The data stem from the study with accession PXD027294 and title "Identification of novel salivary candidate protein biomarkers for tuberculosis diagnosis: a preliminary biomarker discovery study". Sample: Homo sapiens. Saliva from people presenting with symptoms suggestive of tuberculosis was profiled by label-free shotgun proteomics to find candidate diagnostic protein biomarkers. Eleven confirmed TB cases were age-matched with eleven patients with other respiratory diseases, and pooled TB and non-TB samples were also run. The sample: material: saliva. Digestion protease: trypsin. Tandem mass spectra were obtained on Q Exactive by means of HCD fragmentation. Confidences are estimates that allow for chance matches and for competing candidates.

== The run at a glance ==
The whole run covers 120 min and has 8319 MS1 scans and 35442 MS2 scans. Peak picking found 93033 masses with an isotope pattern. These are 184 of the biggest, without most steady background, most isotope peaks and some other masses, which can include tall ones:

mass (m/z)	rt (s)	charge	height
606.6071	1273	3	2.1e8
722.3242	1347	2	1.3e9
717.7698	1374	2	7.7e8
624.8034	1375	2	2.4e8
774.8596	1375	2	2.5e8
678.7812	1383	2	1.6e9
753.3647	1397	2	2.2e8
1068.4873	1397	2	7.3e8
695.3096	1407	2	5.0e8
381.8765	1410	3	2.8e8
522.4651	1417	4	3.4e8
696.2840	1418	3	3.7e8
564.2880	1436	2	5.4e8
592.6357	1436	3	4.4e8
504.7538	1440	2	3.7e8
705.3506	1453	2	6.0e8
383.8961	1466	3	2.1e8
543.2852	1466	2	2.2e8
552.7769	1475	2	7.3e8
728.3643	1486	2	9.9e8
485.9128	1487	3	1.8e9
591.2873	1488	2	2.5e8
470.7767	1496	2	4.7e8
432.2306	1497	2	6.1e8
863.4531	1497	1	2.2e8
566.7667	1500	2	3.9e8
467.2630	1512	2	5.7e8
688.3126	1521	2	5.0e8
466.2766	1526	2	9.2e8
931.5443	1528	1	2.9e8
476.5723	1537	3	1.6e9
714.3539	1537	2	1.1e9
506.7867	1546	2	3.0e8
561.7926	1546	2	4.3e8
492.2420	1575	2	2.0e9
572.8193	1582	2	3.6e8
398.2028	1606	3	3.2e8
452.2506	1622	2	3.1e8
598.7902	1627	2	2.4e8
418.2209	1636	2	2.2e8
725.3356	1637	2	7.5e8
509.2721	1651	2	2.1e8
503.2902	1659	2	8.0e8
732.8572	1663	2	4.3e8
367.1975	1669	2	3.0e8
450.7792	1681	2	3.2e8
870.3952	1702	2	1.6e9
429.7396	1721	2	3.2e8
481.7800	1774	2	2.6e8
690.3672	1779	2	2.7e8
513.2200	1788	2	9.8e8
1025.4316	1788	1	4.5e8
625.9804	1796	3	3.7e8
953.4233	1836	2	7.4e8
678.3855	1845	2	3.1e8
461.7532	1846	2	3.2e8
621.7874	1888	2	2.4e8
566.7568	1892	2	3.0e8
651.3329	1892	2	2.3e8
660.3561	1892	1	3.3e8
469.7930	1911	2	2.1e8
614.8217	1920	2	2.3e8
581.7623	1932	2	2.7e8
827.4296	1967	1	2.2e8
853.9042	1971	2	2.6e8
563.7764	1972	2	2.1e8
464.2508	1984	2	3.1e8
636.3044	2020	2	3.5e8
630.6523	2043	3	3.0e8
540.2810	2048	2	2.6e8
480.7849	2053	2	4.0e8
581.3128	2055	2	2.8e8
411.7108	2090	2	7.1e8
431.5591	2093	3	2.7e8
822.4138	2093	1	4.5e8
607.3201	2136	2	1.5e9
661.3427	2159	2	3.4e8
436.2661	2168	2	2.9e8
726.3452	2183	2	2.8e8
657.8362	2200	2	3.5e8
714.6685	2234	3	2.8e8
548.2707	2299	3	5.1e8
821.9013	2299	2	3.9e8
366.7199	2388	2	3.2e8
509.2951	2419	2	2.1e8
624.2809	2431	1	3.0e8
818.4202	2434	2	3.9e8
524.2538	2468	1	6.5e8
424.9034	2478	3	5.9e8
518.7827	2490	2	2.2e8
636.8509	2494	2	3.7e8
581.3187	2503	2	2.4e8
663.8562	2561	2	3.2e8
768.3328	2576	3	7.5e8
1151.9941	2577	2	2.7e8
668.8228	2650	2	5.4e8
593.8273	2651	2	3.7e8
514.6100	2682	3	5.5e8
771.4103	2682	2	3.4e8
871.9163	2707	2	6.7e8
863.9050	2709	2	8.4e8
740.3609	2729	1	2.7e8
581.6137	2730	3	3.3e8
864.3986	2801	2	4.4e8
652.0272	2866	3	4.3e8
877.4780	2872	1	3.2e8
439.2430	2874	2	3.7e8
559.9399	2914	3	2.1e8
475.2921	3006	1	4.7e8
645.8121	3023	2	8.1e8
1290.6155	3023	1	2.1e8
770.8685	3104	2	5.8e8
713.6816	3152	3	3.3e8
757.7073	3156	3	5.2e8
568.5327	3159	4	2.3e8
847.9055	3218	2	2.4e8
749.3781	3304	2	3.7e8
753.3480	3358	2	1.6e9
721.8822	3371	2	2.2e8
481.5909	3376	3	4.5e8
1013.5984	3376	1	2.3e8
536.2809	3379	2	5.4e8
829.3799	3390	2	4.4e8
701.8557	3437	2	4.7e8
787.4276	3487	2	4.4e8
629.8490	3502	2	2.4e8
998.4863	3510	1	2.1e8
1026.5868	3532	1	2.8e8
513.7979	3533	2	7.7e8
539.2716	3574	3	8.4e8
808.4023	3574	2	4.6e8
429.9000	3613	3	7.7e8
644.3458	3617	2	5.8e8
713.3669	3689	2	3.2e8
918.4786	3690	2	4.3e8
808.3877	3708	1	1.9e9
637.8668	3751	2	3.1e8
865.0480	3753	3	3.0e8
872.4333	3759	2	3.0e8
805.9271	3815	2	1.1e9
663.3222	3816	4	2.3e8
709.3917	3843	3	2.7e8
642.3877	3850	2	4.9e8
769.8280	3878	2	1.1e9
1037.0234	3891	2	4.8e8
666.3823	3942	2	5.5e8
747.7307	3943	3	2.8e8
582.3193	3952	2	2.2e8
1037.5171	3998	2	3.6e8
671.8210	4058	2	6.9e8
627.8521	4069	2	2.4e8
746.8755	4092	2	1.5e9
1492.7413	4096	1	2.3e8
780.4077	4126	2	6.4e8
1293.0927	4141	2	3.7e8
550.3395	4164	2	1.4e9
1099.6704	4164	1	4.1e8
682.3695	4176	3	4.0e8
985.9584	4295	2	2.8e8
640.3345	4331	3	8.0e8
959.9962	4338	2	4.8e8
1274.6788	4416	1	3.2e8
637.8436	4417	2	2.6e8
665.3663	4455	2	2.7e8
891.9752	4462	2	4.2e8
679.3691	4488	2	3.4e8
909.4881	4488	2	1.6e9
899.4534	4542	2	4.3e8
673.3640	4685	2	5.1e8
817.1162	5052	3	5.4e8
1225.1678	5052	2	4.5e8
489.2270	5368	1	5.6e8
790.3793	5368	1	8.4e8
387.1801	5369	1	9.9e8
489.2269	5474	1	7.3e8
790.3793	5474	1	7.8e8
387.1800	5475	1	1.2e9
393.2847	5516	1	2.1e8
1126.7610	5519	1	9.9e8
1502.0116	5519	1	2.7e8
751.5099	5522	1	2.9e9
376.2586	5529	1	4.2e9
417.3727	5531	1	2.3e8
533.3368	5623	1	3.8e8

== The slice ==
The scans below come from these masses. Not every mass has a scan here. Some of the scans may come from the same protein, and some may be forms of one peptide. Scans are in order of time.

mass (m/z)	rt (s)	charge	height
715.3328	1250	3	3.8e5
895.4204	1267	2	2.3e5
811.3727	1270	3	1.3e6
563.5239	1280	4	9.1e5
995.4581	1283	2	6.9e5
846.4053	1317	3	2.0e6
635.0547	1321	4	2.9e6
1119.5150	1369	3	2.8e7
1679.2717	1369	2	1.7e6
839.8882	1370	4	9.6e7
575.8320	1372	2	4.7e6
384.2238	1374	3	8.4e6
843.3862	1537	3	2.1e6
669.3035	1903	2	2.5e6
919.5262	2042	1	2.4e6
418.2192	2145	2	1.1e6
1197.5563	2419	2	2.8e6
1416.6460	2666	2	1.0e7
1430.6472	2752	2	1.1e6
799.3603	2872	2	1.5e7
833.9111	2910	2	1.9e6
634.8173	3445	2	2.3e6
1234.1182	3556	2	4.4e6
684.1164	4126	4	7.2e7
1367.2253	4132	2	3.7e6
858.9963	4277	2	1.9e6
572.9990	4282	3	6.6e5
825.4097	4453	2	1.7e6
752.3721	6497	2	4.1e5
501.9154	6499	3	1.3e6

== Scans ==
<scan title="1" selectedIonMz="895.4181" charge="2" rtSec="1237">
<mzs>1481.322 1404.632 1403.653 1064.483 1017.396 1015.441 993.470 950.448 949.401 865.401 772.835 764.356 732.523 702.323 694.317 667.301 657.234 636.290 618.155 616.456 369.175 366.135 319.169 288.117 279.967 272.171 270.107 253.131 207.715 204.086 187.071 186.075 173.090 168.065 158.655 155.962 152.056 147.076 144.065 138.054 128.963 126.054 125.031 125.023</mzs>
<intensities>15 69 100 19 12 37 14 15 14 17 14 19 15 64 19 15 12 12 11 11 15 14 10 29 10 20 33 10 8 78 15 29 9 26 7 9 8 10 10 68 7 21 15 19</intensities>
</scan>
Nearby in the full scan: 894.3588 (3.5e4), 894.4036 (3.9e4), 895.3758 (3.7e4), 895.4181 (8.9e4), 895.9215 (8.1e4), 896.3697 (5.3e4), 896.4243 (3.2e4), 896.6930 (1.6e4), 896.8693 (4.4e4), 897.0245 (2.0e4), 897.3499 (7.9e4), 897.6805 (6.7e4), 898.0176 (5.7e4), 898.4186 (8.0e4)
Possible sequences:
1. GETVPGGQAQTGASTESGR (prob. 0.99)
From: Cornulin (CRNN, Q9UBG3)
Peak assignments:
* 319.169 = y3+ +SGR
* 636.290 = y6+ +STE
* 764.356 = y8+ +GA
* 865.401 = y9+ +T
* 993.470 = y10+ +Q
* 1064.483 = y11+ +A
* 1403.653 = y15+
* 702.323 = y15++
* 187.071 = b2+ +GE
* 288.117 = b3+ +T
* 270.107 = b3-H2O+
* 369.175 = b4-H2O+

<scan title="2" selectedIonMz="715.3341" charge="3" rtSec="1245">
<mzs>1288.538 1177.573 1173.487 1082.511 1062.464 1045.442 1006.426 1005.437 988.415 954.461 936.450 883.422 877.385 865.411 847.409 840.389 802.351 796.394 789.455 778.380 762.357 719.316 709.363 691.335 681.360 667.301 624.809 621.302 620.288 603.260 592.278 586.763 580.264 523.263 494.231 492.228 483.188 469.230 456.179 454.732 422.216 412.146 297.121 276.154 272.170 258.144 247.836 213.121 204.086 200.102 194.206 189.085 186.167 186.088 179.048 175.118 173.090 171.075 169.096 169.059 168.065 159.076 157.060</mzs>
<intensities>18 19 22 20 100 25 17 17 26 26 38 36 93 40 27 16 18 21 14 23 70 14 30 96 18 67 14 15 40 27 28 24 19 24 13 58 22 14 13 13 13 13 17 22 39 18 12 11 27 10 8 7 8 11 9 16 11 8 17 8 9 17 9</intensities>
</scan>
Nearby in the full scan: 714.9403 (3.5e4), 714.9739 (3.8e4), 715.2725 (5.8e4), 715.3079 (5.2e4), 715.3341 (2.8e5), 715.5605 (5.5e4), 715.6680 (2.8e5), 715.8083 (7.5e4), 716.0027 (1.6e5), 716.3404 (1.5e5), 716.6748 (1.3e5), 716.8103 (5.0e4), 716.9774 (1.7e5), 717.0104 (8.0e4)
Possible sequences:
1. GNLHTSVSSAQGQDAAQSEEK (prob. 0.99)
From: Cornulin (CRNN, Q9UBG3)
Peak assignments:
* 276.154 = y2+ +EK
* 492.228 = y4+ +SE
* 620.288 = y5+ +Q
* 691.335 = y6+ +A
* 762.357 = y7+ +A
* 877.385 = y8+ +D
* 1005.437 = y9+ +Q
* 1062.464 = y10+ +G
* 422.216 = b4+
* 523.263 = b5+ +T
* 709.363 = b7+ +SV
* 796.394 = b8+ +S
* 883.422 = b9+ +S
* 954.461 = b10+ +A
* 1082.511 = b11+ +Q
* 258.144 = y2-H2O+
* 603.260 = y5-NH3+
* 988.415 = y9-NH3+
* 1045.442 = y10-NH3+
* 1173.487 = y11-NH3+
* 586.763 = y11-H2O++
* 802.351 = y16-H2O++
* 592.278 = b6-H2O+
* 778.380 = b8-H2O+
* 865.411 = b9-H2O+
* 936.450 = b10-H2O+
* 159.076 = int. SA
* 171.075 = int. TS-H2O
* 186.088 = int. QG
* 189.085 = int. TS
* 200.102 = int. AQ

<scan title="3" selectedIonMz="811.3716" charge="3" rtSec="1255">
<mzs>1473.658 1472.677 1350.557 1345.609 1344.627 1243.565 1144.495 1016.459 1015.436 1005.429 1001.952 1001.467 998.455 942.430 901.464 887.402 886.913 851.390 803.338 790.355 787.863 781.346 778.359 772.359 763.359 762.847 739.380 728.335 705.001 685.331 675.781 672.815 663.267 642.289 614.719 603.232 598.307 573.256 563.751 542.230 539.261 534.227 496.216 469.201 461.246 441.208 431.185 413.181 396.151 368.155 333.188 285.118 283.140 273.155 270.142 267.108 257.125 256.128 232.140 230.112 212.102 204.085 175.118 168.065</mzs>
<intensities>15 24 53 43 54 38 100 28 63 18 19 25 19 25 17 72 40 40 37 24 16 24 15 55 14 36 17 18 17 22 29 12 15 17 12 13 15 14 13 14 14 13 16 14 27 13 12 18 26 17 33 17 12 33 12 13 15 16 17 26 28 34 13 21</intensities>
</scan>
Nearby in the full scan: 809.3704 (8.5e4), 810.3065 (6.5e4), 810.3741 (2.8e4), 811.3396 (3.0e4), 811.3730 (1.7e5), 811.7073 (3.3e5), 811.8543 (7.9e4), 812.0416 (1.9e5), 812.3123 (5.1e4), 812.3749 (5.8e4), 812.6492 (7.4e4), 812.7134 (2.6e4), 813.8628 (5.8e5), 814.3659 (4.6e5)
Possible sequences:
1. GSGTQTQAGATQTVEQDSSHQTGR (prob. 0.99)
From: Cornulin (CRNN, Q9UBG3)
Peak assignments:
* 175.118 = y1+ +R
* 232.140 = y2+ +G
* 333.188 = y3+ +T
* 461.246 = y4+ +Q
* 598.307 = y5+ +H
* 685.331 = y6+ +S
* 772.359 = y7+ +S
* 887.402 = y8+ +D
* 1144.495 = y10+ +EQ
* 1243.565 = y11+ +V
* 1344.627 = y12+ +T
* 672.815 = y12++
* 1472.677 = y13+ +Q
* 851.390 = y16++ +GAT
* 886.913 = y17++ +A
* 1001.467 = y19++ +TQ
* 763.359 = y22+++ +GTQ
* 431.185 = b5+
* 563.751 = y10-H2O++
* 728.335 = y13-NH3++
* 778.359 = y14-H2O++
* 285.118 = b4-H2O+
* 413.181 = b5-H2O+
* 642.289 = b7-H2O+
* 942.430 = b11-H2O+
* 212.102 = int. TQ-H2O
* 230.112 = int. TQ
* 257.125 = int. QAG

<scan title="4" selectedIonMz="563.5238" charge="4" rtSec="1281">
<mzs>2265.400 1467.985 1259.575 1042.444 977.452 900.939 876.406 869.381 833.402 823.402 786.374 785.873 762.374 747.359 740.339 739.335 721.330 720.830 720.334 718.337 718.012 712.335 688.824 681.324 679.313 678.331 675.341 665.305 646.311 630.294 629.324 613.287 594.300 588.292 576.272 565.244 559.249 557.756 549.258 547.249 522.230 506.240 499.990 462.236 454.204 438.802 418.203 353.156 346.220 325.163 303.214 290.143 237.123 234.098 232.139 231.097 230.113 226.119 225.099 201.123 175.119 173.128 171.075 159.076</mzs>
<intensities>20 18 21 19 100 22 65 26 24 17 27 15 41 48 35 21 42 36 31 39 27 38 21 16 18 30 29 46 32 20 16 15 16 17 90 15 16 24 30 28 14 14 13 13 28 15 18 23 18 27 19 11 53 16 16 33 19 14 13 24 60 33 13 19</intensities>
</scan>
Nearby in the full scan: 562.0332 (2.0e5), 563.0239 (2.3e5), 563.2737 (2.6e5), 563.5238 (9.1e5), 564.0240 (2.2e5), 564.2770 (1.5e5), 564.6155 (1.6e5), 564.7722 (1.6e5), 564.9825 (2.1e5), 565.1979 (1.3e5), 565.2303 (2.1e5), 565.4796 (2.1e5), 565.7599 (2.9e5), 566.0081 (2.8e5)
Possible sequences:
1. VTGGHTQIQAGSHTETVEQDR (prob. 0.99)
From: Cornulin (CRNN, Q9UBG3)
Peak assignments:
* 175.119 = y1+ +R
* 290.143 = y2+ +D
* 418.203 = y3+ +Q
* 547.249 = y4+ +E
* 646.311 = y5+ +V
* 747.359 = y6+ +T
* 876.406 = y7+ +E
* 977.452 = y8+ +T
* 557.756 = y9++ +H
* 665.305 = y12++ +AGS
* 785.873 = y14++ +IQ
* 718.012 = y20+++
* 201.123 = b2+ +VT
* 681.324 = b7+
* 720.334 = y13-H2O++
* 720.830 = y13-NH3++
* 173.128 = a2+
* 353.156 = int. TGGH
* 721.330 = y13-NH3++ 13C
* 786.374 = y14++ 13C

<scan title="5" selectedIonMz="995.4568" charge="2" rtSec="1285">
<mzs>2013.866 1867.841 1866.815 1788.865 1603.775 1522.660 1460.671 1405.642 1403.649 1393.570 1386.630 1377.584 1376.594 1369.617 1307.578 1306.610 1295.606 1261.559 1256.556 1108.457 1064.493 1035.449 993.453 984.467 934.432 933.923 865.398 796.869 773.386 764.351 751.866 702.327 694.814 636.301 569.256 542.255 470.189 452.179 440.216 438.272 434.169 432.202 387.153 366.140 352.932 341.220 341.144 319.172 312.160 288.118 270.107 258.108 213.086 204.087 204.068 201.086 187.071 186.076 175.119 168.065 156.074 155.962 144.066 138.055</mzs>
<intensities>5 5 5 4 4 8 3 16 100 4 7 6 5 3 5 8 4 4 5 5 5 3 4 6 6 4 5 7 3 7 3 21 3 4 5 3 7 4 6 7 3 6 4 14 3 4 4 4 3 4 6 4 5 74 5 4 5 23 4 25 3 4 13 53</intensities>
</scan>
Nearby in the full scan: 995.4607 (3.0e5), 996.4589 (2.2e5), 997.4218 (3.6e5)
Against scan 1, this peptide measures about 200.08 Da heavier. The peaks in common include that scan's y3+, y6+, y8+, y9+, y10+, y11+, y15+ and y15++. Shifted by that mass: that scan's b2+ to 387.153 (b4+ here).
Possible sequences:
1. EAGETVPGGQAQTGASTESGR (prob. 0.99)
From: Cornulin (CRNN, Q9UBG3)
Peak assignments:
* 175.119 = y1+ +R
* 319.172 = y3+ +SG
* 636.301 = y6+ +STE
* 764.351 = y8+ +GA
* 865.398 = y9+ +T
* 993.453 = y10+ +Q
* 1064.493 = y11+ +A
* 1306.610 = y14+ +GGQ
* 1403.649 = y15+ +P
* 702.327 = y15++
* 751.866 = y16++ +V
* 1603.775 = y17+ +T
* 201.086 = b2+ +EA
* 258.108 = b3+ +G
* 387.153 = b4+ +E
* 1386.630 = y15-NH3+
* 470.189 = b5-H2O+
* 569.256 = b6-H2O+
* 270.107 = int. GET-H2O
* 288.118 = int. GET

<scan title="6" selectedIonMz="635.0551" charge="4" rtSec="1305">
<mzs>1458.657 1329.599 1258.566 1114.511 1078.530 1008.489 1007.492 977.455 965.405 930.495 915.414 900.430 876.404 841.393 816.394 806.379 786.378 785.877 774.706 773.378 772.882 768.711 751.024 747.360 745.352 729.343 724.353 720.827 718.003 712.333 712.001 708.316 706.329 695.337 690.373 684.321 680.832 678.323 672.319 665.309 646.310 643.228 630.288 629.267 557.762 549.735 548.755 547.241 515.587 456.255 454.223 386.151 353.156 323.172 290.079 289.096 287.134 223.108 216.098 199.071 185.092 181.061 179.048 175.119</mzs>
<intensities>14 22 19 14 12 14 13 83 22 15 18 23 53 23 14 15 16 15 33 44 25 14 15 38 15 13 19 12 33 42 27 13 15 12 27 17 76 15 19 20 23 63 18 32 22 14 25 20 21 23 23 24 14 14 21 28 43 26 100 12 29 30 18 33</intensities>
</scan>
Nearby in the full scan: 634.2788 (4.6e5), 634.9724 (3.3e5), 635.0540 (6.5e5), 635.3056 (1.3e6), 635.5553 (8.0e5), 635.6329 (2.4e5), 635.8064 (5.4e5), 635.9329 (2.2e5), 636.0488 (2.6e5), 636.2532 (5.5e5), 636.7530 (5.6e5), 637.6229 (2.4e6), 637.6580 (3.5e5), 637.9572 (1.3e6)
Against scan 4, the neutral mass is about 286.13 Da heavier. The peaks in common include that scan's y5+, y6+, y7+, y8+, y9++, y12++, y14++ and y20+++.
Possible sequences:
1. SQAVTGGHTQIQAGSHTETVEQDR (prob. 0.99)
From: Cornulin (CRNN, Q9UBG3)
Peak assignments:
* 175.119 = y1+ +R
* 547.241 = y4+ +EQD
* 646.310 = y5+ +V
* 747.360 = y6+ +T
* 876.404 = y7+ +E
* 977.455 = y8+ +T
* 1114.511 = y9+ +H
* 557.762 = y9++
* 1258.566 = y11+ +GS
* 1329.599 = y12+ +A
* 665.309 = y12++
* 729.343 = y13++ +Q
* 785.877 = y14++ +I
* 900.430 = y16++ +TQ
* 684.321 = y19+++ +GGH
* 718.003 = y20+++ +T
* 751.024 = y21+++ +V
* 774.706 = y22+++ +A
* 216.098 = b2+ +SQ
* 287.134 = b3+ +A
* 548.755 = y9-H2O++
* 720.827 = y13-NH3++
* 841.393 = y15-NH3++
* 199.071 = b2-NH3+
* 353.156 = int. TGGH
* 786.378 = y14++ 13C

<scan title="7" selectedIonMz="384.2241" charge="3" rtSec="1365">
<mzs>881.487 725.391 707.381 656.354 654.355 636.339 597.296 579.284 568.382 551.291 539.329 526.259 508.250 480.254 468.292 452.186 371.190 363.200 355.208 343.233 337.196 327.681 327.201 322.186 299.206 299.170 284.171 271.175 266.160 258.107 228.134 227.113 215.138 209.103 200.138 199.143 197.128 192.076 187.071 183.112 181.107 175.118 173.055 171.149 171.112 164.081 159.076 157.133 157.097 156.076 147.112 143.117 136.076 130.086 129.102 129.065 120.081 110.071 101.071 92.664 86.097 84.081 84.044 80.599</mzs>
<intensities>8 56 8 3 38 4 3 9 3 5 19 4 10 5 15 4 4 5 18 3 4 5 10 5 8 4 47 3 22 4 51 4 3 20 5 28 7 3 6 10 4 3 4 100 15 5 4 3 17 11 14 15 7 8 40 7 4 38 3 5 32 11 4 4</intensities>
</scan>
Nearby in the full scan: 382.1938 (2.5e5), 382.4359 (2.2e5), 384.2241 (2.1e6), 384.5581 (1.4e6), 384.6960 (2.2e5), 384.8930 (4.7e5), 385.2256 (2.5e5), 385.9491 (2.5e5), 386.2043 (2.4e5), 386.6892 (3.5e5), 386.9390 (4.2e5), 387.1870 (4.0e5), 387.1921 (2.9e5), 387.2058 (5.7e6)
Possible sequences:
1. ALGSLPSGLAHK (prob. 0.90)
From: Zinc finger protein 648 (ZNF648, Q5T619)
Peak assignments:
* 147.112 = y1+ +K
* 284.171 = y2+ +H
* 355.208 = y3+ +A
* 468.292 = y4+ +L
* 129.102 = y1-H2O+
* 130.086 = y1-NH3+
* 266.160 = y2-H2O+
* 337.196 = y3-H2O+
* 157.133 = a2+
* 322.186 = int. LAH
* 84.081 = Imm-K-NH3
* 86.097 = Imm-L/I
* 110.071 = Imm-H

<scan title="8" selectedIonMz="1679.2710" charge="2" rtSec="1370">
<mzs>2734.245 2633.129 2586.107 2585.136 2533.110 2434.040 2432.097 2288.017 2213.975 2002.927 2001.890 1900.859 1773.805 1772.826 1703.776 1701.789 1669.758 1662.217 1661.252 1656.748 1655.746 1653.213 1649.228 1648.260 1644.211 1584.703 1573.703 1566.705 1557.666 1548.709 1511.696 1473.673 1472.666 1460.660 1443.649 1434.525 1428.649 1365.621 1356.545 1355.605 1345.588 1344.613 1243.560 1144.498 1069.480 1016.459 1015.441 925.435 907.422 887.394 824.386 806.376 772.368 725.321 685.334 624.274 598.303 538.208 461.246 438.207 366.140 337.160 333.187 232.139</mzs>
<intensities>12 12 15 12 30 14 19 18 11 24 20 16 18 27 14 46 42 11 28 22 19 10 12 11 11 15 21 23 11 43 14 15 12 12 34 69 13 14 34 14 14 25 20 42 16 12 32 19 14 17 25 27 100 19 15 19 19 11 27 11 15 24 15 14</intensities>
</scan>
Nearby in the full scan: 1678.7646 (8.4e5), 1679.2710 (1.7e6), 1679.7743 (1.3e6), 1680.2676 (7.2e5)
Possible sequences:
1. AHQTGETVTGSGTQTQAGATQTVEQDSSHQTGR at M+1 (prob. 0.99)
From: Cornulin (CRNN, Q9UBG3)
Peak assignments:
* 232.139 = y2+ +GR
* 333.187 = y3+ +T
* 461.246 = y4+ +Q
* 598.303 = y5+ +H
* 685.334 = y6+ +S
* 772.368 = y7+ +S
* 887.394 = y8+ +D
* 1015.441 = y9+ +Q
* 1144.498 = y10+ +E
* 1243.560 = y11+ +V
* 1344.613 = y12+ +T
* 1472.666 = y13+ +Q
* 1573.703 = y14+ +T
* 1701.789 = y16+ +GA
* 1772.826 = y17+ +A
* 1900.859 = y18+ +Q
* 2001.890 = y19+ +T
* 2288.017 = y22+ +GTQ
* 2432.097 = y24+ +GS
* 2533.110 = y25+ +T
* 337.160 = b3+ +AHQ
* 438.207 = b4+ +T
* 624.274 = b6+ +GE
* 725.321 = b7+ +T
* 824.386 = b8+ +V
* 925.435 = b9+ +T
* 1069.480 = b11+ +GS
* 1355.605 = b14+ +GTQ
* 1584.703 = b16+ +TQ
* 1655.746 = b17+ +A
* 2585.136 = b26+
* 2213.975 = y21-NH3+
* 806.376 = b8-H2O+
* 907.422 = b9-H2O+
* 1566.705 = b16-H2O+
* 1669.758 = precursor-H2O++
* 1473.673 = y13+ 13C
* 1656.748 = b17+ 13C

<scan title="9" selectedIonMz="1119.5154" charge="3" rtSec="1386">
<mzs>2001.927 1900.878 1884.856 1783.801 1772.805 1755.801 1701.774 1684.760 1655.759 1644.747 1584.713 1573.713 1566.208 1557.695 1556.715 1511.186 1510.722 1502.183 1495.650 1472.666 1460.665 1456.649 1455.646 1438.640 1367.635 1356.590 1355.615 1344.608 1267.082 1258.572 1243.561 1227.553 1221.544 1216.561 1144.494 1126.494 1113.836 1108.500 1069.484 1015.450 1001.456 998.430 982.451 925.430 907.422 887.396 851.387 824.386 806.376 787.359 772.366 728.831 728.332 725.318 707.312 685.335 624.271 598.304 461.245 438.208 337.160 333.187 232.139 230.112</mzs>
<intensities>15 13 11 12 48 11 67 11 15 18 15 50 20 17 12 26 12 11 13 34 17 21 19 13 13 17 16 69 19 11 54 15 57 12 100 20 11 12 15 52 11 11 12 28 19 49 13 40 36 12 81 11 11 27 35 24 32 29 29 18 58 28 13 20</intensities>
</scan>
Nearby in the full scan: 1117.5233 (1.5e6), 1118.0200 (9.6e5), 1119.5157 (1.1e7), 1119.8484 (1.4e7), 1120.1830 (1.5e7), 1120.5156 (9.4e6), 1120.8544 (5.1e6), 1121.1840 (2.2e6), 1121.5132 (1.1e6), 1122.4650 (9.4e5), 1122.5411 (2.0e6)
Compared with scan 3, the neutral mass is about 924.43 Da heavier. The peaks in common include that scan's y7+, y8+, y10+, y11+, y12+, y13+, y16++ and y19++. Moved by the same mass: that scan's b5+ to 1355.615 (b14+ here).
Possible sequences:
1. AHQTGETVTGSGTQTQAGATQTVEQDSSHQTGR (prob. 0.99)
From: Cornulin (CRNN, Q9UBG3)
Peak assignments:
* 232.139 = y2+ +GR
* 333.187 = y3+ +T
* 461.245 = y4+ +Q
* 598.304 = y5+ +H
* 685.335 = y6+ +S
* 772.366 = y7+ +S
* 887.396 = y8+ +D
* 1015.450 = y9+ +Q
* 1144.494 = y10+ +E
* 1243.561 = y11+ +V
* 1344.608 = y12+ +T
* 1472.666 = y13+ +Q
* 1573.713 = y14+ +T
* 787.359 = y14++
* 1644.747 = y15+ +A
* 1701.774 = y16+ +G
* 851.387 = y16++
* 1772.805 = y17+ +A
* 1900.878 = y18+ +Q
* 2001.927 = y19+ +T
* 1001.456 = y19++
* 1216.561 = y24++
* 1267.082 = y25++ +T
* 337.160 = b3+ +AHQ
* 438.208 = b4+ +T
* 624.271 = b6+ +GE
* 725.318 = b7+ +T
* 824.386 = b8+ +V
* 925.430 = b9+ +T
* 982.451 = b10+ +G
* 1069.484 = b11+ +S
* 1227.553 = b13+ +GT
* 1355.615 = b14+ +Q
* 1456.649 = b15+ +T
* 728.831 = b15++
* 1584.713 = b16+ +Q
* 1655.759 = b17+ +A
* 1783.801 = b19+ +GA
* 1884.856 = b20+ +T
* 998.430 = y9-NH3+
* 1455.646 = y13-NH3+
* 728.332 = y13-NH3++
* 1684.760 = y16-NH3+
* 1258.572 = y25-NH3++
* 1502.183 = y30-NH3++
* 1566.208 = y31-NH3++
* 707.312 = b7-H2O+
* 806.376 = b8-H2O+
* 907.422 = b9-H2O+
* 1108.500 = b12-H2O+
* 1438.640 = b15-H2O+
* 1556.715 = a16+
* 1113.836 = precursor-NH3+++
* 230.112 = int. QT

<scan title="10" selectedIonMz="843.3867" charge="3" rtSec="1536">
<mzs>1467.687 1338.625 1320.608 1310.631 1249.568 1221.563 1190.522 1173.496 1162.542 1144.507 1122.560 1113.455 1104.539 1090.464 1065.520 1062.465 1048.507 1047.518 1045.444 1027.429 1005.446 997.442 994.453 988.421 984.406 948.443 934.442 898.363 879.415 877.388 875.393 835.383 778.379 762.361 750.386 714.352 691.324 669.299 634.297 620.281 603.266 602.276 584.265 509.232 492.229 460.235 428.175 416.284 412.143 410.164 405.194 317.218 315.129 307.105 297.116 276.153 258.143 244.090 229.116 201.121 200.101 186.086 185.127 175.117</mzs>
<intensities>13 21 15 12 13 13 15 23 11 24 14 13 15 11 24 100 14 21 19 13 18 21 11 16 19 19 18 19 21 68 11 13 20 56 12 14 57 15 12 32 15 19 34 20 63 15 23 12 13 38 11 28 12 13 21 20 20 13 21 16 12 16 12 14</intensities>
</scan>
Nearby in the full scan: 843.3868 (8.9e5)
Relative to scan 2, the neutral mass is about 384.16 Da heavier. The peaks in common include scan 2's y2+, y4+, y5+, y6+, y7+, y8+, y9+ and y10+. Moved by the same mass: scan 2's b10+ to 1338.625 (b13+ here).
Possible sequences:
1. LDQGNLHTSVS[Formyl]SAQGQDAAQSEEK (prob. 0.75)
2. LDQGNLHTS[Formyl]VSSAQGQDAAQSEEK (prob. 0.05)
3. LDQGNLHTSVSS[Formyl]AQGQDAAQSEEK (prob. 0.05)
From: Cornulin (CRNN, Q9UBG3)
Peak assignments (top candidate):
* 276.153 = y2+ +EK
* 405.194 = y3+ +E
* 492.229 = y4+ +S
* 620.281 = y5+ +Q
* 691.324 = y6+ +A
* 762.361 = y7+ +A
* 877.388 = y8+ +D
* 1005.446 = y9+ +Q
* 1062.465 = y10+ +G
* 1190.522 = y11+ +Q
* 229.116 = b2+ +LD
* 778.379 = b7+
* 879.415 = b8+ +T
* 1065.520 = b10+ +SV
* 634.297 = b12++ +S[Formyl]S
* 1338.625 = b13+ +A
* 258.143 = y2-H2O+
* 602.276 = y5-H2O+
* 603.266 = y5-NH3+
* 988.421 = y9-NH3+
* 1045.444 = y10-NH3+
* 1173.496 = y11-NH3+
* 948.443 = b9-H2O+
* 1047.518 = b10-H2O+
* 1048.507 = b10-NH3+
* 1162.542 = b11-H2O+
* 1249.568 = b12-H2O+
* 1320.608 = b13-H2O+
* 875.393 = b17-NH3++
* 201.121 = a2+
* 750.386 = a7+
* 1310.631 = a13+
* 186.086 = int. QG
* 200.101 = int. AQ
* 244.090 = int. DQ
* 315.129 = int. QDA

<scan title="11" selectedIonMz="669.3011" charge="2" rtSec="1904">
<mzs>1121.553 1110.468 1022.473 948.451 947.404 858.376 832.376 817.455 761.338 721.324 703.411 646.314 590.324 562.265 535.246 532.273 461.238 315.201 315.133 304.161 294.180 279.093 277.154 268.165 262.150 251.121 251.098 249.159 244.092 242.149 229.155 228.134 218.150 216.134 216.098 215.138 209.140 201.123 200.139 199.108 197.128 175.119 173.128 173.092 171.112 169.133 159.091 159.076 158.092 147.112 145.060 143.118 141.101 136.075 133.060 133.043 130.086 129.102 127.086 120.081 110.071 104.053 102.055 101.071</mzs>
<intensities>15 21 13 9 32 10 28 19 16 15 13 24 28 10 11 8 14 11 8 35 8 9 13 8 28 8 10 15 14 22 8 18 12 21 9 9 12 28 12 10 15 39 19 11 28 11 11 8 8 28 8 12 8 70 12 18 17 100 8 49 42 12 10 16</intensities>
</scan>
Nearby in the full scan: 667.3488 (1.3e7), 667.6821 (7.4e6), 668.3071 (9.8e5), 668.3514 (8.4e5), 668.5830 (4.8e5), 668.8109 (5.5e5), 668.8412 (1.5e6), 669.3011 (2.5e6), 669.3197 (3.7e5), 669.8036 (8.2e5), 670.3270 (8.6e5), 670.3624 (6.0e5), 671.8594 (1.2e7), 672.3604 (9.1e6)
Possible sequences:
1. GGIYDADLNDER (prob. 0.99)
From: Cystatin-SA (CST2, P09228)
Peak assignments:
* 175.119 = y1+ +R
* 304.161 = y2+ +E
* 646.314 = y5+ +LND
* 761.338 = y6+ +D
* 832.376 = y7+ +A
* 947.404 = y8+ +D
* 1110.468 = y9+ +Y
* 228.134 = b3+ +GGI
* 158.092 = y1-NH3+
* 200.139 = a3+
* 102.055 = Imm-E
* 136.075 = Imm-Y

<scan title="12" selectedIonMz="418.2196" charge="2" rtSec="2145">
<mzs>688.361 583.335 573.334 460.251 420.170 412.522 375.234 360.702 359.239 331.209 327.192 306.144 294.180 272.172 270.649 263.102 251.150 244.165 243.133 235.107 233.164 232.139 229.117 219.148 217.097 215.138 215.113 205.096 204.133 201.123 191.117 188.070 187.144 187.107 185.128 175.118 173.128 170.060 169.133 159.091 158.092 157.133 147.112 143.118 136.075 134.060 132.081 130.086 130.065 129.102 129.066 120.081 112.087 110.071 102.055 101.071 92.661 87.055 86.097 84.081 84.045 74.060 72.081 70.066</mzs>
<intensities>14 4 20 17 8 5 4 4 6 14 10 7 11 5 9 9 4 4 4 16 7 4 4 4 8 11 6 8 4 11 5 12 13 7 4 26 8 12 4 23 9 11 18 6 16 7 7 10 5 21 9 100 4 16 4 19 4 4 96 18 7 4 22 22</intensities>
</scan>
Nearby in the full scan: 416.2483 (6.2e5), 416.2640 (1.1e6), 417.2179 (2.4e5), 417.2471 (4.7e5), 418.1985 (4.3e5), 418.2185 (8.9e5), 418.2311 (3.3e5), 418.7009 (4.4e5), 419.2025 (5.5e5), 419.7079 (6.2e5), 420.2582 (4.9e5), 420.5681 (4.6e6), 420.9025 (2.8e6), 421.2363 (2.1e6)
Possible sequences:
1. FDIEVGR (prob. 0.99)
From: Cystatin-SA (CST2, P09228)
Peak assignments:
* 175.118 = y1+ +R
* 232.139 = y2+ +G
* 331.209 = y3+ +V
* 460.251 = y4+ +E
* 573.334 = y5+ +I
* 688.361 = y6+ +D
* 263.102 = b2+ +FD
* 158.092 = y1-NH3+
* 215.113 = y2-NH3+
* 235.107 = a2+
* 201.123 = int. DI-CO
* 215.138 = int. IE-CO
* 229.117 = int. DI
* 243.133 = int. IE
* 72.081 = Imm-V
* 84.045 = Imm-E-H2O
* 86.097 = Imm-L/I
* 102.055 = Imm-E
* 112.087 = Imm-R-NH3
* 120.081 = Imm-F

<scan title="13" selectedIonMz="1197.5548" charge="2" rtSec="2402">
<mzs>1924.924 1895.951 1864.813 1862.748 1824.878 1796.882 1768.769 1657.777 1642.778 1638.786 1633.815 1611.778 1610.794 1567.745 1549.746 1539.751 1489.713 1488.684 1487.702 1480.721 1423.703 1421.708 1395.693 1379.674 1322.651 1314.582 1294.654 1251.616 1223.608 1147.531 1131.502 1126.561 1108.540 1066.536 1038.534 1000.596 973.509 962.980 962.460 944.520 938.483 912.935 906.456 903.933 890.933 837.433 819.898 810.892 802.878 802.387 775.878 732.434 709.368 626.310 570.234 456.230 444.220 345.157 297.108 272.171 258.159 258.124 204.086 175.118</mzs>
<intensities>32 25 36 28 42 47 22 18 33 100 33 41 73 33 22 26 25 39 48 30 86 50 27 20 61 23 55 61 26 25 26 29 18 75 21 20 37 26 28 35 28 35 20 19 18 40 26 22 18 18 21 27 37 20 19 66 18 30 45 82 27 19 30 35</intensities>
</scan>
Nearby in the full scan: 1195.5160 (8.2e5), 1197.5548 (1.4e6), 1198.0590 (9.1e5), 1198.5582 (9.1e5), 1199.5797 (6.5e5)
Possible sequences:
1. GQNRPGVQTQGQATGSAWVSSYD (prob. 0.99)
From: Cornulin (CRNN, Q9UBG3)
Peak assignments:
* 297.108 = y2+ +YD
* 570.234 = y5+ +VSS
* 456.230 = b4+
* 709.368 = b7+ +PGV
* 837.433 = b8+ +Q
* 938.483 = b9+ +T
* 1066.536 = b10+ +Q
* 1251.616 = b12+ +GQ
* 626.310 = b12++
* 1322.651 = b13+ +A
* 1423.703 = b14+ +T
* 1480.721 = b15+ +G
* 1567.745 = b16+ +S
* 1638.786 = b17+ +A
* 819.898 = b17++
* 1824.878 = b18+ +W
* 912.935 = b18++
* 962.460 = b19++ +V
* 1549.746 = b16-H2O+
* 775.878 = b16-NH3++
* 810.892 = b17-H2O++
* 903.933 = b18-H2O++
* 1038.534 = a10+
* 1294.654 = a13+
* 1539.751 = a16+
* 1610.794 = a17+
* 1796.882 = a18+
* 258.124 = int. AW
* 345.157 = int. SAW
* 444.220 = int. SAWV

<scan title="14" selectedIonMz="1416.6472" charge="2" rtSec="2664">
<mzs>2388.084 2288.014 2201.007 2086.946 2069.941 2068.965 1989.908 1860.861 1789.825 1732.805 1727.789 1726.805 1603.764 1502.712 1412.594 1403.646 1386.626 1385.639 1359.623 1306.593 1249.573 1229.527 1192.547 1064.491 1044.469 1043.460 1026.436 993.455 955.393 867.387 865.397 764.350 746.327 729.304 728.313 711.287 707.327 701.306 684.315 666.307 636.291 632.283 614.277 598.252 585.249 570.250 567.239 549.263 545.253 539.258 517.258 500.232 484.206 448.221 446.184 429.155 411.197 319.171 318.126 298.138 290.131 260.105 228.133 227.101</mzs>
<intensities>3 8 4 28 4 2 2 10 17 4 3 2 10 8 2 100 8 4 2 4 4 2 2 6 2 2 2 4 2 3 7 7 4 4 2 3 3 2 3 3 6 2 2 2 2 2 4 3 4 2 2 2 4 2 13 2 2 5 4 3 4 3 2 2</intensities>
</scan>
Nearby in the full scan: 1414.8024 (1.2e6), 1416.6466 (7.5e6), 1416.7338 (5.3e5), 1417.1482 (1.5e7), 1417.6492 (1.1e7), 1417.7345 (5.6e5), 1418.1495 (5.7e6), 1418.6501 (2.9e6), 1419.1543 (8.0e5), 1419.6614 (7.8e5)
Against scan 5, the neutral mass is about 842.38 Da heavier. Shared peaks include scan 5's y6+, y8+, y9+, y10+, y11+, y14+, y15+ and y17+. Shifted by that mass: scan 5's b2+ to 1043.460 (b9+ here), b4+ to 1229.527 (b11+ here).
Possible sequences:
1. WMQVSNPEAGETVPGGQAQTGASTESGR (prob. 0.99)
From: Cornulin (CRNN, Q9UBG3)
Peak assignments:
* 319.171 = y3+ +SGR
* 549.263 = y5+ +TE
* 636.291 = y6+ +S
* 707.327 = y7+ +A
* 764.350 = y8+ +G
* 865.397 = y9+ +T
* 993.455 = y10+ +Q
* 1064.491 = y11+ +A
* 1192.547 = y12+ +Q
* 1249.573 = y13+ +G
* 1306.593 = y14+ +G
* 1403.646 = y15+ +P
* 1502.712 = y16+ +V
* 1603.764 = y17+ +T
* 1732.805 = y18+ +E
* 1789.825 = y19+ +G
* 1860.861 = y20+ +A
* 1989.908 = y21+ +E
* 2086.946 = y22+ +P
* 2201.007 = y23+ +N
* 2288.014 = y24+ +S
* 318.126 = b2+ +WM
* 446.184 = b3+ +Q
* 545.253 = b4+ +V
* 632.283 = b5+ +S
* 746.327 = b6+ +N
* 1043.460 = b9+ +PEA
* 1229.527 = b11+ +GE
* 1385.639 = y15-H2O+
* 1386.626 = y15-NH3+
* 2069.941 = y22-NH3+
* 429.155 = b3-NH3+
* 614.277 = b5-H2O+
* 728.313 = b6-H2O+
* 729.304 = b6-NH3+
* 955.393 = b8-NH3+
* 1026.436 = b9-NH3+
* 290.131 = a2+
* 517.258 = a4+
* 227.101 = int. PE
* 228.133 = int. QV
* 260.105 = int. MQ
* 298.138 = int. PEA
* 411.197 = int. PGGQA
* 539.258 = int. PGGQAQ
* 585.249 = int. PEAGET
* 1044.469 = b9+ 13C

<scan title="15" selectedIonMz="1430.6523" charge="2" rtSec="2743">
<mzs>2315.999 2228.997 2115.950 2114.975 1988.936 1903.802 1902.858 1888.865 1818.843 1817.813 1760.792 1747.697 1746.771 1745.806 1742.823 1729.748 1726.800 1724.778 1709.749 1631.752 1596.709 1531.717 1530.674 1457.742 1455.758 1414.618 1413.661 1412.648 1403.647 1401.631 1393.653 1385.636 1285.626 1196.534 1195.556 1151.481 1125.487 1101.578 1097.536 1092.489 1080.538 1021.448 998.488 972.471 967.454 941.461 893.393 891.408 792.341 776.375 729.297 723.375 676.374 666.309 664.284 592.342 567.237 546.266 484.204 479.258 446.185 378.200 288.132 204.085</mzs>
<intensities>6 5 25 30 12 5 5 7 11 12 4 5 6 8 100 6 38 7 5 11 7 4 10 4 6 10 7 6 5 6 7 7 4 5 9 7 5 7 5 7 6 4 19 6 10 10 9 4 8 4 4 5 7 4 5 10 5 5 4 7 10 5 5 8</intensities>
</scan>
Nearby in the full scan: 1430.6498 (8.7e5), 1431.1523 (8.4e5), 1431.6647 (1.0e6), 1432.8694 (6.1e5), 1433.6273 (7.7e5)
Possible sequences:
1. WMQVSNPEAGETVPGGQAQTGAS[Formyl]TESGR (prob. 0.15)
2. WMQVSNPEAGETVPGGQAQTGASTES[Formyl]GR (prob. 0.15)
3. WMQVSNPEAGETVPGGQAQTGAST[Formyl]ESGR (prob. 0.10)
From: Cornulin (CRNN, Q9UBG3), if the peptide is right
Peak assignments (top candidate):
* 664.284 = y6+
* 792.341 = y8+ +GA
* 893.393 = y9+ +T
* 1021.448 = y10+ +Q
* 1092.489 = y11+ +A
* 1631.752 = y17+
* 1760.792 = y18+ +E
* 1817.813 = y19+ +G
* 1888.865 = y20+ +A
* 2114.975 = y22+ +PE
* 2228.997 = y23+ +N
* 2315.999 = y24+ +S
* 446.185 = b3+ +WMQ
* 1414.618 = y15-NH3+
* 729.297 = b6-NH3+
* 484.204 = int. PEAGE

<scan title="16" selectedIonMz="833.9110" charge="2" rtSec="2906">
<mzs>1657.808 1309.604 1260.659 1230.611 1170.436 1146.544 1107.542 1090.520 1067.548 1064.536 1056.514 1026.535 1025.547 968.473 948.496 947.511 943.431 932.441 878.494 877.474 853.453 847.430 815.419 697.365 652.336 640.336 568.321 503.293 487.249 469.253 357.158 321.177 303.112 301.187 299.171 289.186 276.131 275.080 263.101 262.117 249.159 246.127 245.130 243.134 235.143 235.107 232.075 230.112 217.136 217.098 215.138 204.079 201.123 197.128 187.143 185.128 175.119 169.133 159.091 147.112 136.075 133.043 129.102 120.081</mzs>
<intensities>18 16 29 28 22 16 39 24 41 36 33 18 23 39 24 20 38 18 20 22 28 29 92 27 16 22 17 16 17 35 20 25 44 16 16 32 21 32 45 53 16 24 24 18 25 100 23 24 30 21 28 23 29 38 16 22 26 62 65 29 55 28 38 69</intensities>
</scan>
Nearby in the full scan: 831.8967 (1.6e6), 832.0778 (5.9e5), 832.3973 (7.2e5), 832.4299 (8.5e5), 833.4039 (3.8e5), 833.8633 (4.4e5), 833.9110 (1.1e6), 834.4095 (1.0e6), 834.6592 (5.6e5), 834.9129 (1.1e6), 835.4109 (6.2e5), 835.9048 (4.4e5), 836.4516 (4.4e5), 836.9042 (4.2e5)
Possible sequences:
1. DFTPVC[Carbamidomethyl]TTELGR[Deamidated]AAK (prob. 0.90)
From: Peroxiredoxin-6 (PRDX6, P30041)
Peak assignments:
* 147.112 = y1+ +K
* 289.186 = y3+ +AA
* 503.293 = y5+ +GR[Deamidated]
* 947.511 = y9+
* 1107.542 = y10+ +C[Carbamidomethyl]
* 652.336 = y12++ +PV
* 263.101 = b2+ +DF
* 129.102 = y1-H2O+
* 201.123 = y2-NH3+
* 1090.520 = y10-NH3+
* 235.107 = a2+
* 357.158 = int. PVC[Carbamidomethyl]
* 120.081 = Imm-F
* 133.043 = Imm-C(cam)

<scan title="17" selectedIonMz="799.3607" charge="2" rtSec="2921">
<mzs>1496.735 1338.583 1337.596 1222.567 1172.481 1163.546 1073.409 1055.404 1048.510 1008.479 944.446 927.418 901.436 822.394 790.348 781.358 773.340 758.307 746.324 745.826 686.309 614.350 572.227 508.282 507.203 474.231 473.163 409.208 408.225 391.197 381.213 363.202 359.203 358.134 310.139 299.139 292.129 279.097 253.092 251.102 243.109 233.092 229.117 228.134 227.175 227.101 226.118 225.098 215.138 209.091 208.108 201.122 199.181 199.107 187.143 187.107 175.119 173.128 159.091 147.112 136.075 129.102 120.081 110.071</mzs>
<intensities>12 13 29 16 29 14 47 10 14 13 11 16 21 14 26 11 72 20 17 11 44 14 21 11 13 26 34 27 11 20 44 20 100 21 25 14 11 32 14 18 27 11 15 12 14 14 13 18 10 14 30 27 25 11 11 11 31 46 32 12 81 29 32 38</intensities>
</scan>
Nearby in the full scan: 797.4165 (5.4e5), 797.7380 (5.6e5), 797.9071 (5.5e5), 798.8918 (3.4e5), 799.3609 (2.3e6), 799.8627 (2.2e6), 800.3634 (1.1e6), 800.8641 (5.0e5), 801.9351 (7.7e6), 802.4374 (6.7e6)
Possible sequences:
1. QPTVVGEEWVDDHS (prob. 0.99)
From: Cornulin (CRNN, Q9UBG3)
Peak assignments:
* 243.109 = y2+ +HS
* 358.134 = y3+ +D
* 473.163 = y4+ +D
* 572.227 = y5+ +V
* 758.307 = y6+ +W
* 1073.409 = y9+ +GEE
* 1172.481 = y10+ +V
* 226.118 = b2+ +QP
* 225.098 = y2-H2O+
* 1055.404 = y9-H2O+
* 208.108 = b2-H2O+
* 209.091 = b2-NH3+
* 310.139 = b3-NH3+
* 408.225 = b4-H2O+
* 409.208 = b4-NH3+
* 508.282 = b5-NH3+
* 822.394 = b8-H2O+
* 1008.479 = b9-H2O+
* 1222.567 = b11-H2O+
* 1337.596 = b12-H2O+
* 1338.583 = b12-NH3+
* 790.348 = precursor-H2O++
* 110.071 = Imm-H
* 159.091 = Imm-W

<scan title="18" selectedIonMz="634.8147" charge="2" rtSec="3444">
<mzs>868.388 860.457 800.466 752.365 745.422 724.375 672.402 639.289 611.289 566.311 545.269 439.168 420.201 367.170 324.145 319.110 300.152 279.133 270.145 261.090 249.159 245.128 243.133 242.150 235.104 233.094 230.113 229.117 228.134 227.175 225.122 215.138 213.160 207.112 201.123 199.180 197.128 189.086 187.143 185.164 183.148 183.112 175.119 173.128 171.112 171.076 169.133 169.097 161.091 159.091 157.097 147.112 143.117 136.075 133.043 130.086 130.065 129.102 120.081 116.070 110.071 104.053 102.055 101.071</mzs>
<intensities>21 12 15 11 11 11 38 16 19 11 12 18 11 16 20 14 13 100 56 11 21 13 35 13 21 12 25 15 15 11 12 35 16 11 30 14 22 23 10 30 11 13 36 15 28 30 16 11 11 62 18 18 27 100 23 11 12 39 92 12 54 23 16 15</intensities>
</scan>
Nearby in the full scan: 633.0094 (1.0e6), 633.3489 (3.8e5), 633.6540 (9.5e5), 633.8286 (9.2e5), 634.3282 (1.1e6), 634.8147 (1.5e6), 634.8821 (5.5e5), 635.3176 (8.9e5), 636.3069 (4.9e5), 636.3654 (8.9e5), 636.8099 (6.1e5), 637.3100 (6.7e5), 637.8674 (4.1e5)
Possible sequences:
1. STVLSLDWHPN (prob. 0.35)
From: Actin-related protein 2/3 complex subunit 1A (ARPC1A, Q92747) (or a close relative), if the peptide is right
Peak assignments:
* 230.113 = y2+ +PN
* 367.170 = y3+ +H
* 868.388 = y7+
* 189.086 = b2+ +ST
* 171.076 = b2-H2O+
* 270.145 = b3-H2O+
* 161.091 = a2+
* 110.071 = Imm-H
* 159.091 = Imm-W

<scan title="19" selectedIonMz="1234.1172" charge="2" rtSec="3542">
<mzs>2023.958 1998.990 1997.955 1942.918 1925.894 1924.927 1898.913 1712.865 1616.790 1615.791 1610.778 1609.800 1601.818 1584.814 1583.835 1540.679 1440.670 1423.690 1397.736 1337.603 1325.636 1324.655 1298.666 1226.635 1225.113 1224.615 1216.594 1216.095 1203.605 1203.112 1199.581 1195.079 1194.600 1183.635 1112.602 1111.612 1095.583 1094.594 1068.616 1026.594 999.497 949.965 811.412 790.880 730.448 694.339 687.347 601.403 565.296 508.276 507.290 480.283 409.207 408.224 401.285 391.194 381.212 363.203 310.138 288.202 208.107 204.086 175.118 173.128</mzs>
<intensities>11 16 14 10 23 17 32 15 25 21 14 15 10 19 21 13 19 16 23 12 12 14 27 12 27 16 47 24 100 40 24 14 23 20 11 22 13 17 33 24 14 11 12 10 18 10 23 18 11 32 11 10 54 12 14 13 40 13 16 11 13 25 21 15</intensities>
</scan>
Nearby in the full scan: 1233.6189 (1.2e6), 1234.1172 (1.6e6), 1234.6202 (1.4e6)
Possible sequences:
1. QPTVVGEEWVDDHSRETVILR at M+2 (prob. 0.85)
2. Q[Deamidated]PTVVGEEWVDDHSRETVILR at M+1 (prob. 0.05)
From: Cornulin (CRNN, Q9UBG3)
Peak assignments (top candidate):
* 175.118 = y1+ +R
* 288.202 = y2+ +L
* 401.285 = y3+ +I
* 601.403 = y5+ +TV
* 730.448 = y6+ +E
* 208.107 = b2-H2O+
* 310.138 = b3-NH3+
* 408.224 = b4-H2O+
* 409.207 = b4-NH3+
* 507.290 = b5-H2O+
* 508.276 = b5-NH3+
* 565.296 = b6-NH3+
* 694.339 = b7-NH3+
* 1337.603 = b12-H2O+
* 1224.615 = precursor-NH3++
* 1225.113 = precursor-NH3++ 13C

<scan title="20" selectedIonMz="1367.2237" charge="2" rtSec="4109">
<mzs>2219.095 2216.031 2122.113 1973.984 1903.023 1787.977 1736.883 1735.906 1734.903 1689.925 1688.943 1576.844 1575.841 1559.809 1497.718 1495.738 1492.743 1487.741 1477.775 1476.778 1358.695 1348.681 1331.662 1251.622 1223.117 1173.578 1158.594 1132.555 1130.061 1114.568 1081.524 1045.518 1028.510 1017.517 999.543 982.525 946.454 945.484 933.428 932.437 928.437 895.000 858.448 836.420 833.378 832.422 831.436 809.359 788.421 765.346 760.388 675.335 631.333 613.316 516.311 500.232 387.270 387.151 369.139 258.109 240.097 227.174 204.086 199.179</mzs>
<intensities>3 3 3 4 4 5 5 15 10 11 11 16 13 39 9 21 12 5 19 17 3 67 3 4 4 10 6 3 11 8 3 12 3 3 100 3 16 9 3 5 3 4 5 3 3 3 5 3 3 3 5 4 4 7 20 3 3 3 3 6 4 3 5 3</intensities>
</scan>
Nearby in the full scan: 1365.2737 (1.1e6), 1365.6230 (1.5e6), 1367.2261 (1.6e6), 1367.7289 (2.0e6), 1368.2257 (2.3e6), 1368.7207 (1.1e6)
Possible sequences:
1. LLEQEFADVIVKPHDPATVDEVLR (prob. 0.99)
From: Cornulin (CRNN, Q9UBG3)
Peak assignments:
* 387.270 = y3+ +VLR
* 516.311 = y4+ +E
* 631.333 = y5+ +D
* 999.543 = y9+
* 1114.568 = y10+ +D
* 1251.622 = y11+ +H
* 1348.681 = y12+ +P
* 1476.778 = y13+ +K
* 1575.841 = y14+ +V
* 788.421 = y14++
* 1688.943 = y15+ +I
* 1787.977 = y16+ +V
* 227.174 = b2+ +LL
* 613.316 = b5+ +EQE
* 760.388 = b6+ +F
* 946.454 = b8+ +AD
* 1045.518 = b9+ +V
* 1158.594 = b10+ +I
* 1734.903 = b15+
* 982.525 = y9-NH3+
* 1331.662 = y12-NH3+
* 928.437 = b8-H2O+
* 199.179 = a2+
* 1017.517 = a9+
* 1358.695 = precursor-NH3++
* 240.097 = int. EQ-H2O
* 258.109 = int. EQ
* 369.139 = int. EQE-H2O
* 387.151 = int. EQE
* 500.232 = int. LEQE
* 1477.775 = y13+ 13C
* 1576.844 = y14+ 13C
* 1735.906 = b15+ 13C

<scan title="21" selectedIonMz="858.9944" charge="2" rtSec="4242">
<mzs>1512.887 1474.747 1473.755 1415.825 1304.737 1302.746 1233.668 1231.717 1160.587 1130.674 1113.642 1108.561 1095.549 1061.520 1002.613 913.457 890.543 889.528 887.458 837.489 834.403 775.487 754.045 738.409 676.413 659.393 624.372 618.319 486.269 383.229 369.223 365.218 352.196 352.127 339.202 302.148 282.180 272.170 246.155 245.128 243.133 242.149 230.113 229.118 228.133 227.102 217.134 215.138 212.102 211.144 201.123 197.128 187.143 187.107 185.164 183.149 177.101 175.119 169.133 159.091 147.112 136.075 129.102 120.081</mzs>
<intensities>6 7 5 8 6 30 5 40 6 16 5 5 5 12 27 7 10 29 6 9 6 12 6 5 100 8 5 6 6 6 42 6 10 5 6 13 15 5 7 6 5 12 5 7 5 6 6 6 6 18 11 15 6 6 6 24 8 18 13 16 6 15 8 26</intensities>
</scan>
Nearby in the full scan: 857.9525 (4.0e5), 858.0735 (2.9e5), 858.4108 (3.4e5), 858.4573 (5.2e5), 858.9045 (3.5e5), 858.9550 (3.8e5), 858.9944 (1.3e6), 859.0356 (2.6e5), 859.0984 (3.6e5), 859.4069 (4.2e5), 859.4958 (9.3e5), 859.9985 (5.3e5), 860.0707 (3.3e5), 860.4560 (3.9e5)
Possible sequences:
1. GFPLATQLNVPPLPPR (prob. 0.99)
From: Proline-rich protein 27 (PRR27, Q6MZM9)
Peak assignments:
* 175.119 = y1+ +R
* 272.170 = y2+ +P
* 369.223 = y3+ +P
* 676.413 = y6+ +PPL
* 775.487 = y7+ +V
* 889.528 = y8+ +N
* 1002.613 = y9+ +L
* 1130.674 = y10+ +Q
* 1231.717 = y11+ +T
* 1302.746 = y12+ +A
* 1415.825 = y13+ +L
* 1512.887 = y14+ +P
* 302.148 = b3+ +GFP
* 486.269 = b5+ +LA
* 352.196 = y3-NH3+
* 659.393 = y6-NH3+
* 1113.642 = y10-NH3+
* 177.101 = a2+
* 169.133 = int. VP-CO
* 183.149 = int. PL-CO
* 197.128 = int. VP
* 211.144 = int. PL
* 212.102 = int. TQ-H2O
* 217.134 = int. FP-CO
* 228.133 = int. LN
* 230.113 = int. TQ
* 242.149 = int. QL
* 245.128 = int. FP
* 282.180 = int. PLA
* 383.229 = int. PLAT
* 624.372 = int. PLATQL
* 120.081 = Imm-F

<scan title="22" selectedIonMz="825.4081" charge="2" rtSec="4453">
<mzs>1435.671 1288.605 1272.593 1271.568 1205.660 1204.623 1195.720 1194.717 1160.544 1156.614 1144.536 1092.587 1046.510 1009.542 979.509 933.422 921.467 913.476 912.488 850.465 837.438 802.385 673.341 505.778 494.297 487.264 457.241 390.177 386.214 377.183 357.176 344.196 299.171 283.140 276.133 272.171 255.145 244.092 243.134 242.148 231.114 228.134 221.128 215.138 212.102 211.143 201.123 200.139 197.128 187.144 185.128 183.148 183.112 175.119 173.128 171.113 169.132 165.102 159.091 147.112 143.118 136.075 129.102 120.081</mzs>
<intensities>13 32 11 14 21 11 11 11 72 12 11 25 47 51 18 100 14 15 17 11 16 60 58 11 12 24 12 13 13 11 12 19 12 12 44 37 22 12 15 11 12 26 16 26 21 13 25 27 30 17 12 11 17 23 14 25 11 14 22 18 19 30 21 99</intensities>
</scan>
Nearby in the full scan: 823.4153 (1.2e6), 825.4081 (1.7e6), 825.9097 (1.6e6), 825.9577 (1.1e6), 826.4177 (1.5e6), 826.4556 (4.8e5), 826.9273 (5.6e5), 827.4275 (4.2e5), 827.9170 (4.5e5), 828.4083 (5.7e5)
Possible sequences:
1. LTFQNLMEWTNPR (prob. 0.99)
From: Serpin B7 (SERPINB7, O75635)
Peak assignments:
* 175.119 = y1+ +R
* 272.171 = y2+ +P
* 386.214 = y3+ +N
* 487.264 = y4+ +T
* 673.341 = y5+ +W
* 802.385 = y6+ +E
* 933.422 = y7+ +M
* 1046.510 = y8+ +L
* 1160.544 = y9+ +N
* 1288.605 = y10+ +Q
* 1435.671 = y11+ +F
* 215.138 = b2+ +LT
* 255.145 = y2-NH3+
* 1271.568 = y10-NH3+
* 197.128 = b2-H2O+
* 344.196 = b3-H2O+
* 187.144 = a2+
* 200.139 = int. NL-CO
* 212.102 = int. NP
* 228.134 = int. NL
* 276.133 = int. FQ
* 377.183 = int. TFQ
* 390.177 = int. FQN
* 120.081 = Imm-F
* 159.091 = Imm-W

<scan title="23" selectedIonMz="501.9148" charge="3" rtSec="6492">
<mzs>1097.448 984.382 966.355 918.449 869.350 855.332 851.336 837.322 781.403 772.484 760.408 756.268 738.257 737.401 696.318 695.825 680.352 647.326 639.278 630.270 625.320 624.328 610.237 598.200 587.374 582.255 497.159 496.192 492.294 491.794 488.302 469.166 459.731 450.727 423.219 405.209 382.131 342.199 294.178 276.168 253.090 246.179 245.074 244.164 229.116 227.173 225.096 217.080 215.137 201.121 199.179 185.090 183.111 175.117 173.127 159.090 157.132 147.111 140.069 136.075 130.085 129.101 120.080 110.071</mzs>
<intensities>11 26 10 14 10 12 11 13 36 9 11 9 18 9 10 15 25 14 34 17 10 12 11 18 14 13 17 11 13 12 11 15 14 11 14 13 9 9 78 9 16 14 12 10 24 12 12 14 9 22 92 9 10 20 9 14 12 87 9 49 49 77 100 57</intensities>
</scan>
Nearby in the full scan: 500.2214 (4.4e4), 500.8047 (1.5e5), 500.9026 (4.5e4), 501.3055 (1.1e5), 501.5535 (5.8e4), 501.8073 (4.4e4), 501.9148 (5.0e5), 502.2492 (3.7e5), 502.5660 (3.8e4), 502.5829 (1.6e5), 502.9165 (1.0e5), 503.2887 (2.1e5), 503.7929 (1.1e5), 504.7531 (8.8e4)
Possible sequences:
1. LLDEDHTGTVEFK (prob. 0.99)
From: Cornulin (CRNN, Q9UBG3)
Peak assignments:
* 147.111 = y1+ +K
* 294.178 = y2+ +F
* 423.219 = y3+ +E
* 680.352 = y6+ +GTV
* 781.403 = y7+ +T
* 918.449 = y8+ +H
* 459.731 = y8++
* 639.278 = y11++ +DED
* 695.825 = y12++ +L
* 227.173 = b2+ +LL
* 342.199 = b3+ +D
* 129.101 = y1-H2O+
* 130.085 = y1-NH3+
* 276.168 = y2-H2O+
* 405.209 = y3-H2O+
* 450.727 = y8-H2O++
* 630.270 = y11-H2O++
* 199.179 = a2+
* 173.127 = int. TV-CO
* 183.111 = int. TV-H2O
* 201.121 = int. TV
* 217.080 = int. DE-CO
* 225.096 = int. DH-CO
* 229.116 = int. LD
* 245.074 = int. DE
* 253.090 = int. DH
* 382.131 = int. EDH
* 497.159 = int. DEDH
* 110.071 = Imm-H
* 120.080 = Imm-F

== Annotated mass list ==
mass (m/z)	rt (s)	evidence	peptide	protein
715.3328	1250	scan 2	GNLHTSVSSAQGQDAAQSEEK	CRNN
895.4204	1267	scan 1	GETVPGGQAQTGASTESGR	CRNN
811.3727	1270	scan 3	GSGTQTQAGATQTVEQDSSHQTGR	CRNN
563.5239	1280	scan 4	VTGGHTQIQAGSHTETVEQDR	CRNN
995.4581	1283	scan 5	EAGETVPGGQAQTGASTESGR	CRNN
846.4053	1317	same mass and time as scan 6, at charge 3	SQAVTGGHTQIQAGSHTETVEQDR	CRNN
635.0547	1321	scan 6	SQAVTGGHTQIQAGSHTETVEQDR	CRNN
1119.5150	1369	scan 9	AHQTGETVTGSGTQTQAGATQTVEQDSSHQTGR	CRNN
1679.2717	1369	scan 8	AHQTGETVTGSGTQTQAGATQTVEQDSSHQTGR at M+1	CRNN
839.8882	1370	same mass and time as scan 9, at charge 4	AHQTGETVTGSGTQTQAGATQTVEQDSSHQTGR	CRNN
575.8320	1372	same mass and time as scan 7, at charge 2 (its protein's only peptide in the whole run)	ALGSLPSGLAHK	ZNF648 (rests on one peptide)
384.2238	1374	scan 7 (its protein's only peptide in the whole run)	ALGSLPSGLAHK	ZNF648 (rests on one peptide)
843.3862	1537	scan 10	LDQGNLHTSVS[Formyl]SAQGQDAAQSEEK (site uncertain)	CRNN
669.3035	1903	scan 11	GGIYDADLNDER	CST2
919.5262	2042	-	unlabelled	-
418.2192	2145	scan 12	FDIEVGR	CST2
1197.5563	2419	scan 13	GQNRPGVQTQGQATGSAWVSSYD	CRNN
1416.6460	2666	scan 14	WMQVSNPEAGETVPGGQAQTGASTESGR	CRNN
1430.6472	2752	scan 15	WMQVSNPEAGETVPGGQAQTGAS[Formyl]TESGR (only a guess)	CRNN, if the peptide is right
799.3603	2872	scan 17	QPTVVGEEWVDDHS	CRNN
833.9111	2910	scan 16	DFTPVC[Carbamidomethyl]TTELGR[Deamidated]AAK	PRDX6
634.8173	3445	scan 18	STVLSLDWHPN (only a guess)	ARPC1A (or a close relative), if the peptide is right
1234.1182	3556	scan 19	QPTVVGEEWVDDHSRETVILR at M+2	CRNN
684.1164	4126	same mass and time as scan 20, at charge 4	LLEQEFADVIVKPHDPATVDEVLR	CRNN
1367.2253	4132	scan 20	LLEQEFADVIVKPHDPATVDEVLR	CRNN
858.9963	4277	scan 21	GFPLATQLNVPPLPPR	PRR27
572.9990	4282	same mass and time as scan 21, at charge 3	GFPLATQLNVPPLPPR	PRR27
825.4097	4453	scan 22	LTFQNLMEWTNPR	SERPINB7
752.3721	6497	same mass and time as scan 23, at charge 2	LLDEDHTGTVEFK	CRNN
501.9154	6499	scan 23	LLDEDHTGTVEFK	CRNN

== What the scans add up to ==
- Scans 1, 2, 3, 4, 5, 6, 8, 9, 10, 13, 14, 17, 19, 20 and 23: 14 peptides of Cornulin (CRNN, Q9UBG3). These scans cover residues 36-72, 146-168, 220-252, 339-362, 387-414 and 434-478 of its 495 residues. Scan 15 may belong here too.
- Scans 11 and 12: 2 peptides of Cystatin-SA (CST2, P09228). These scans cover residues 32-43 and 85-91 of its 141 residues.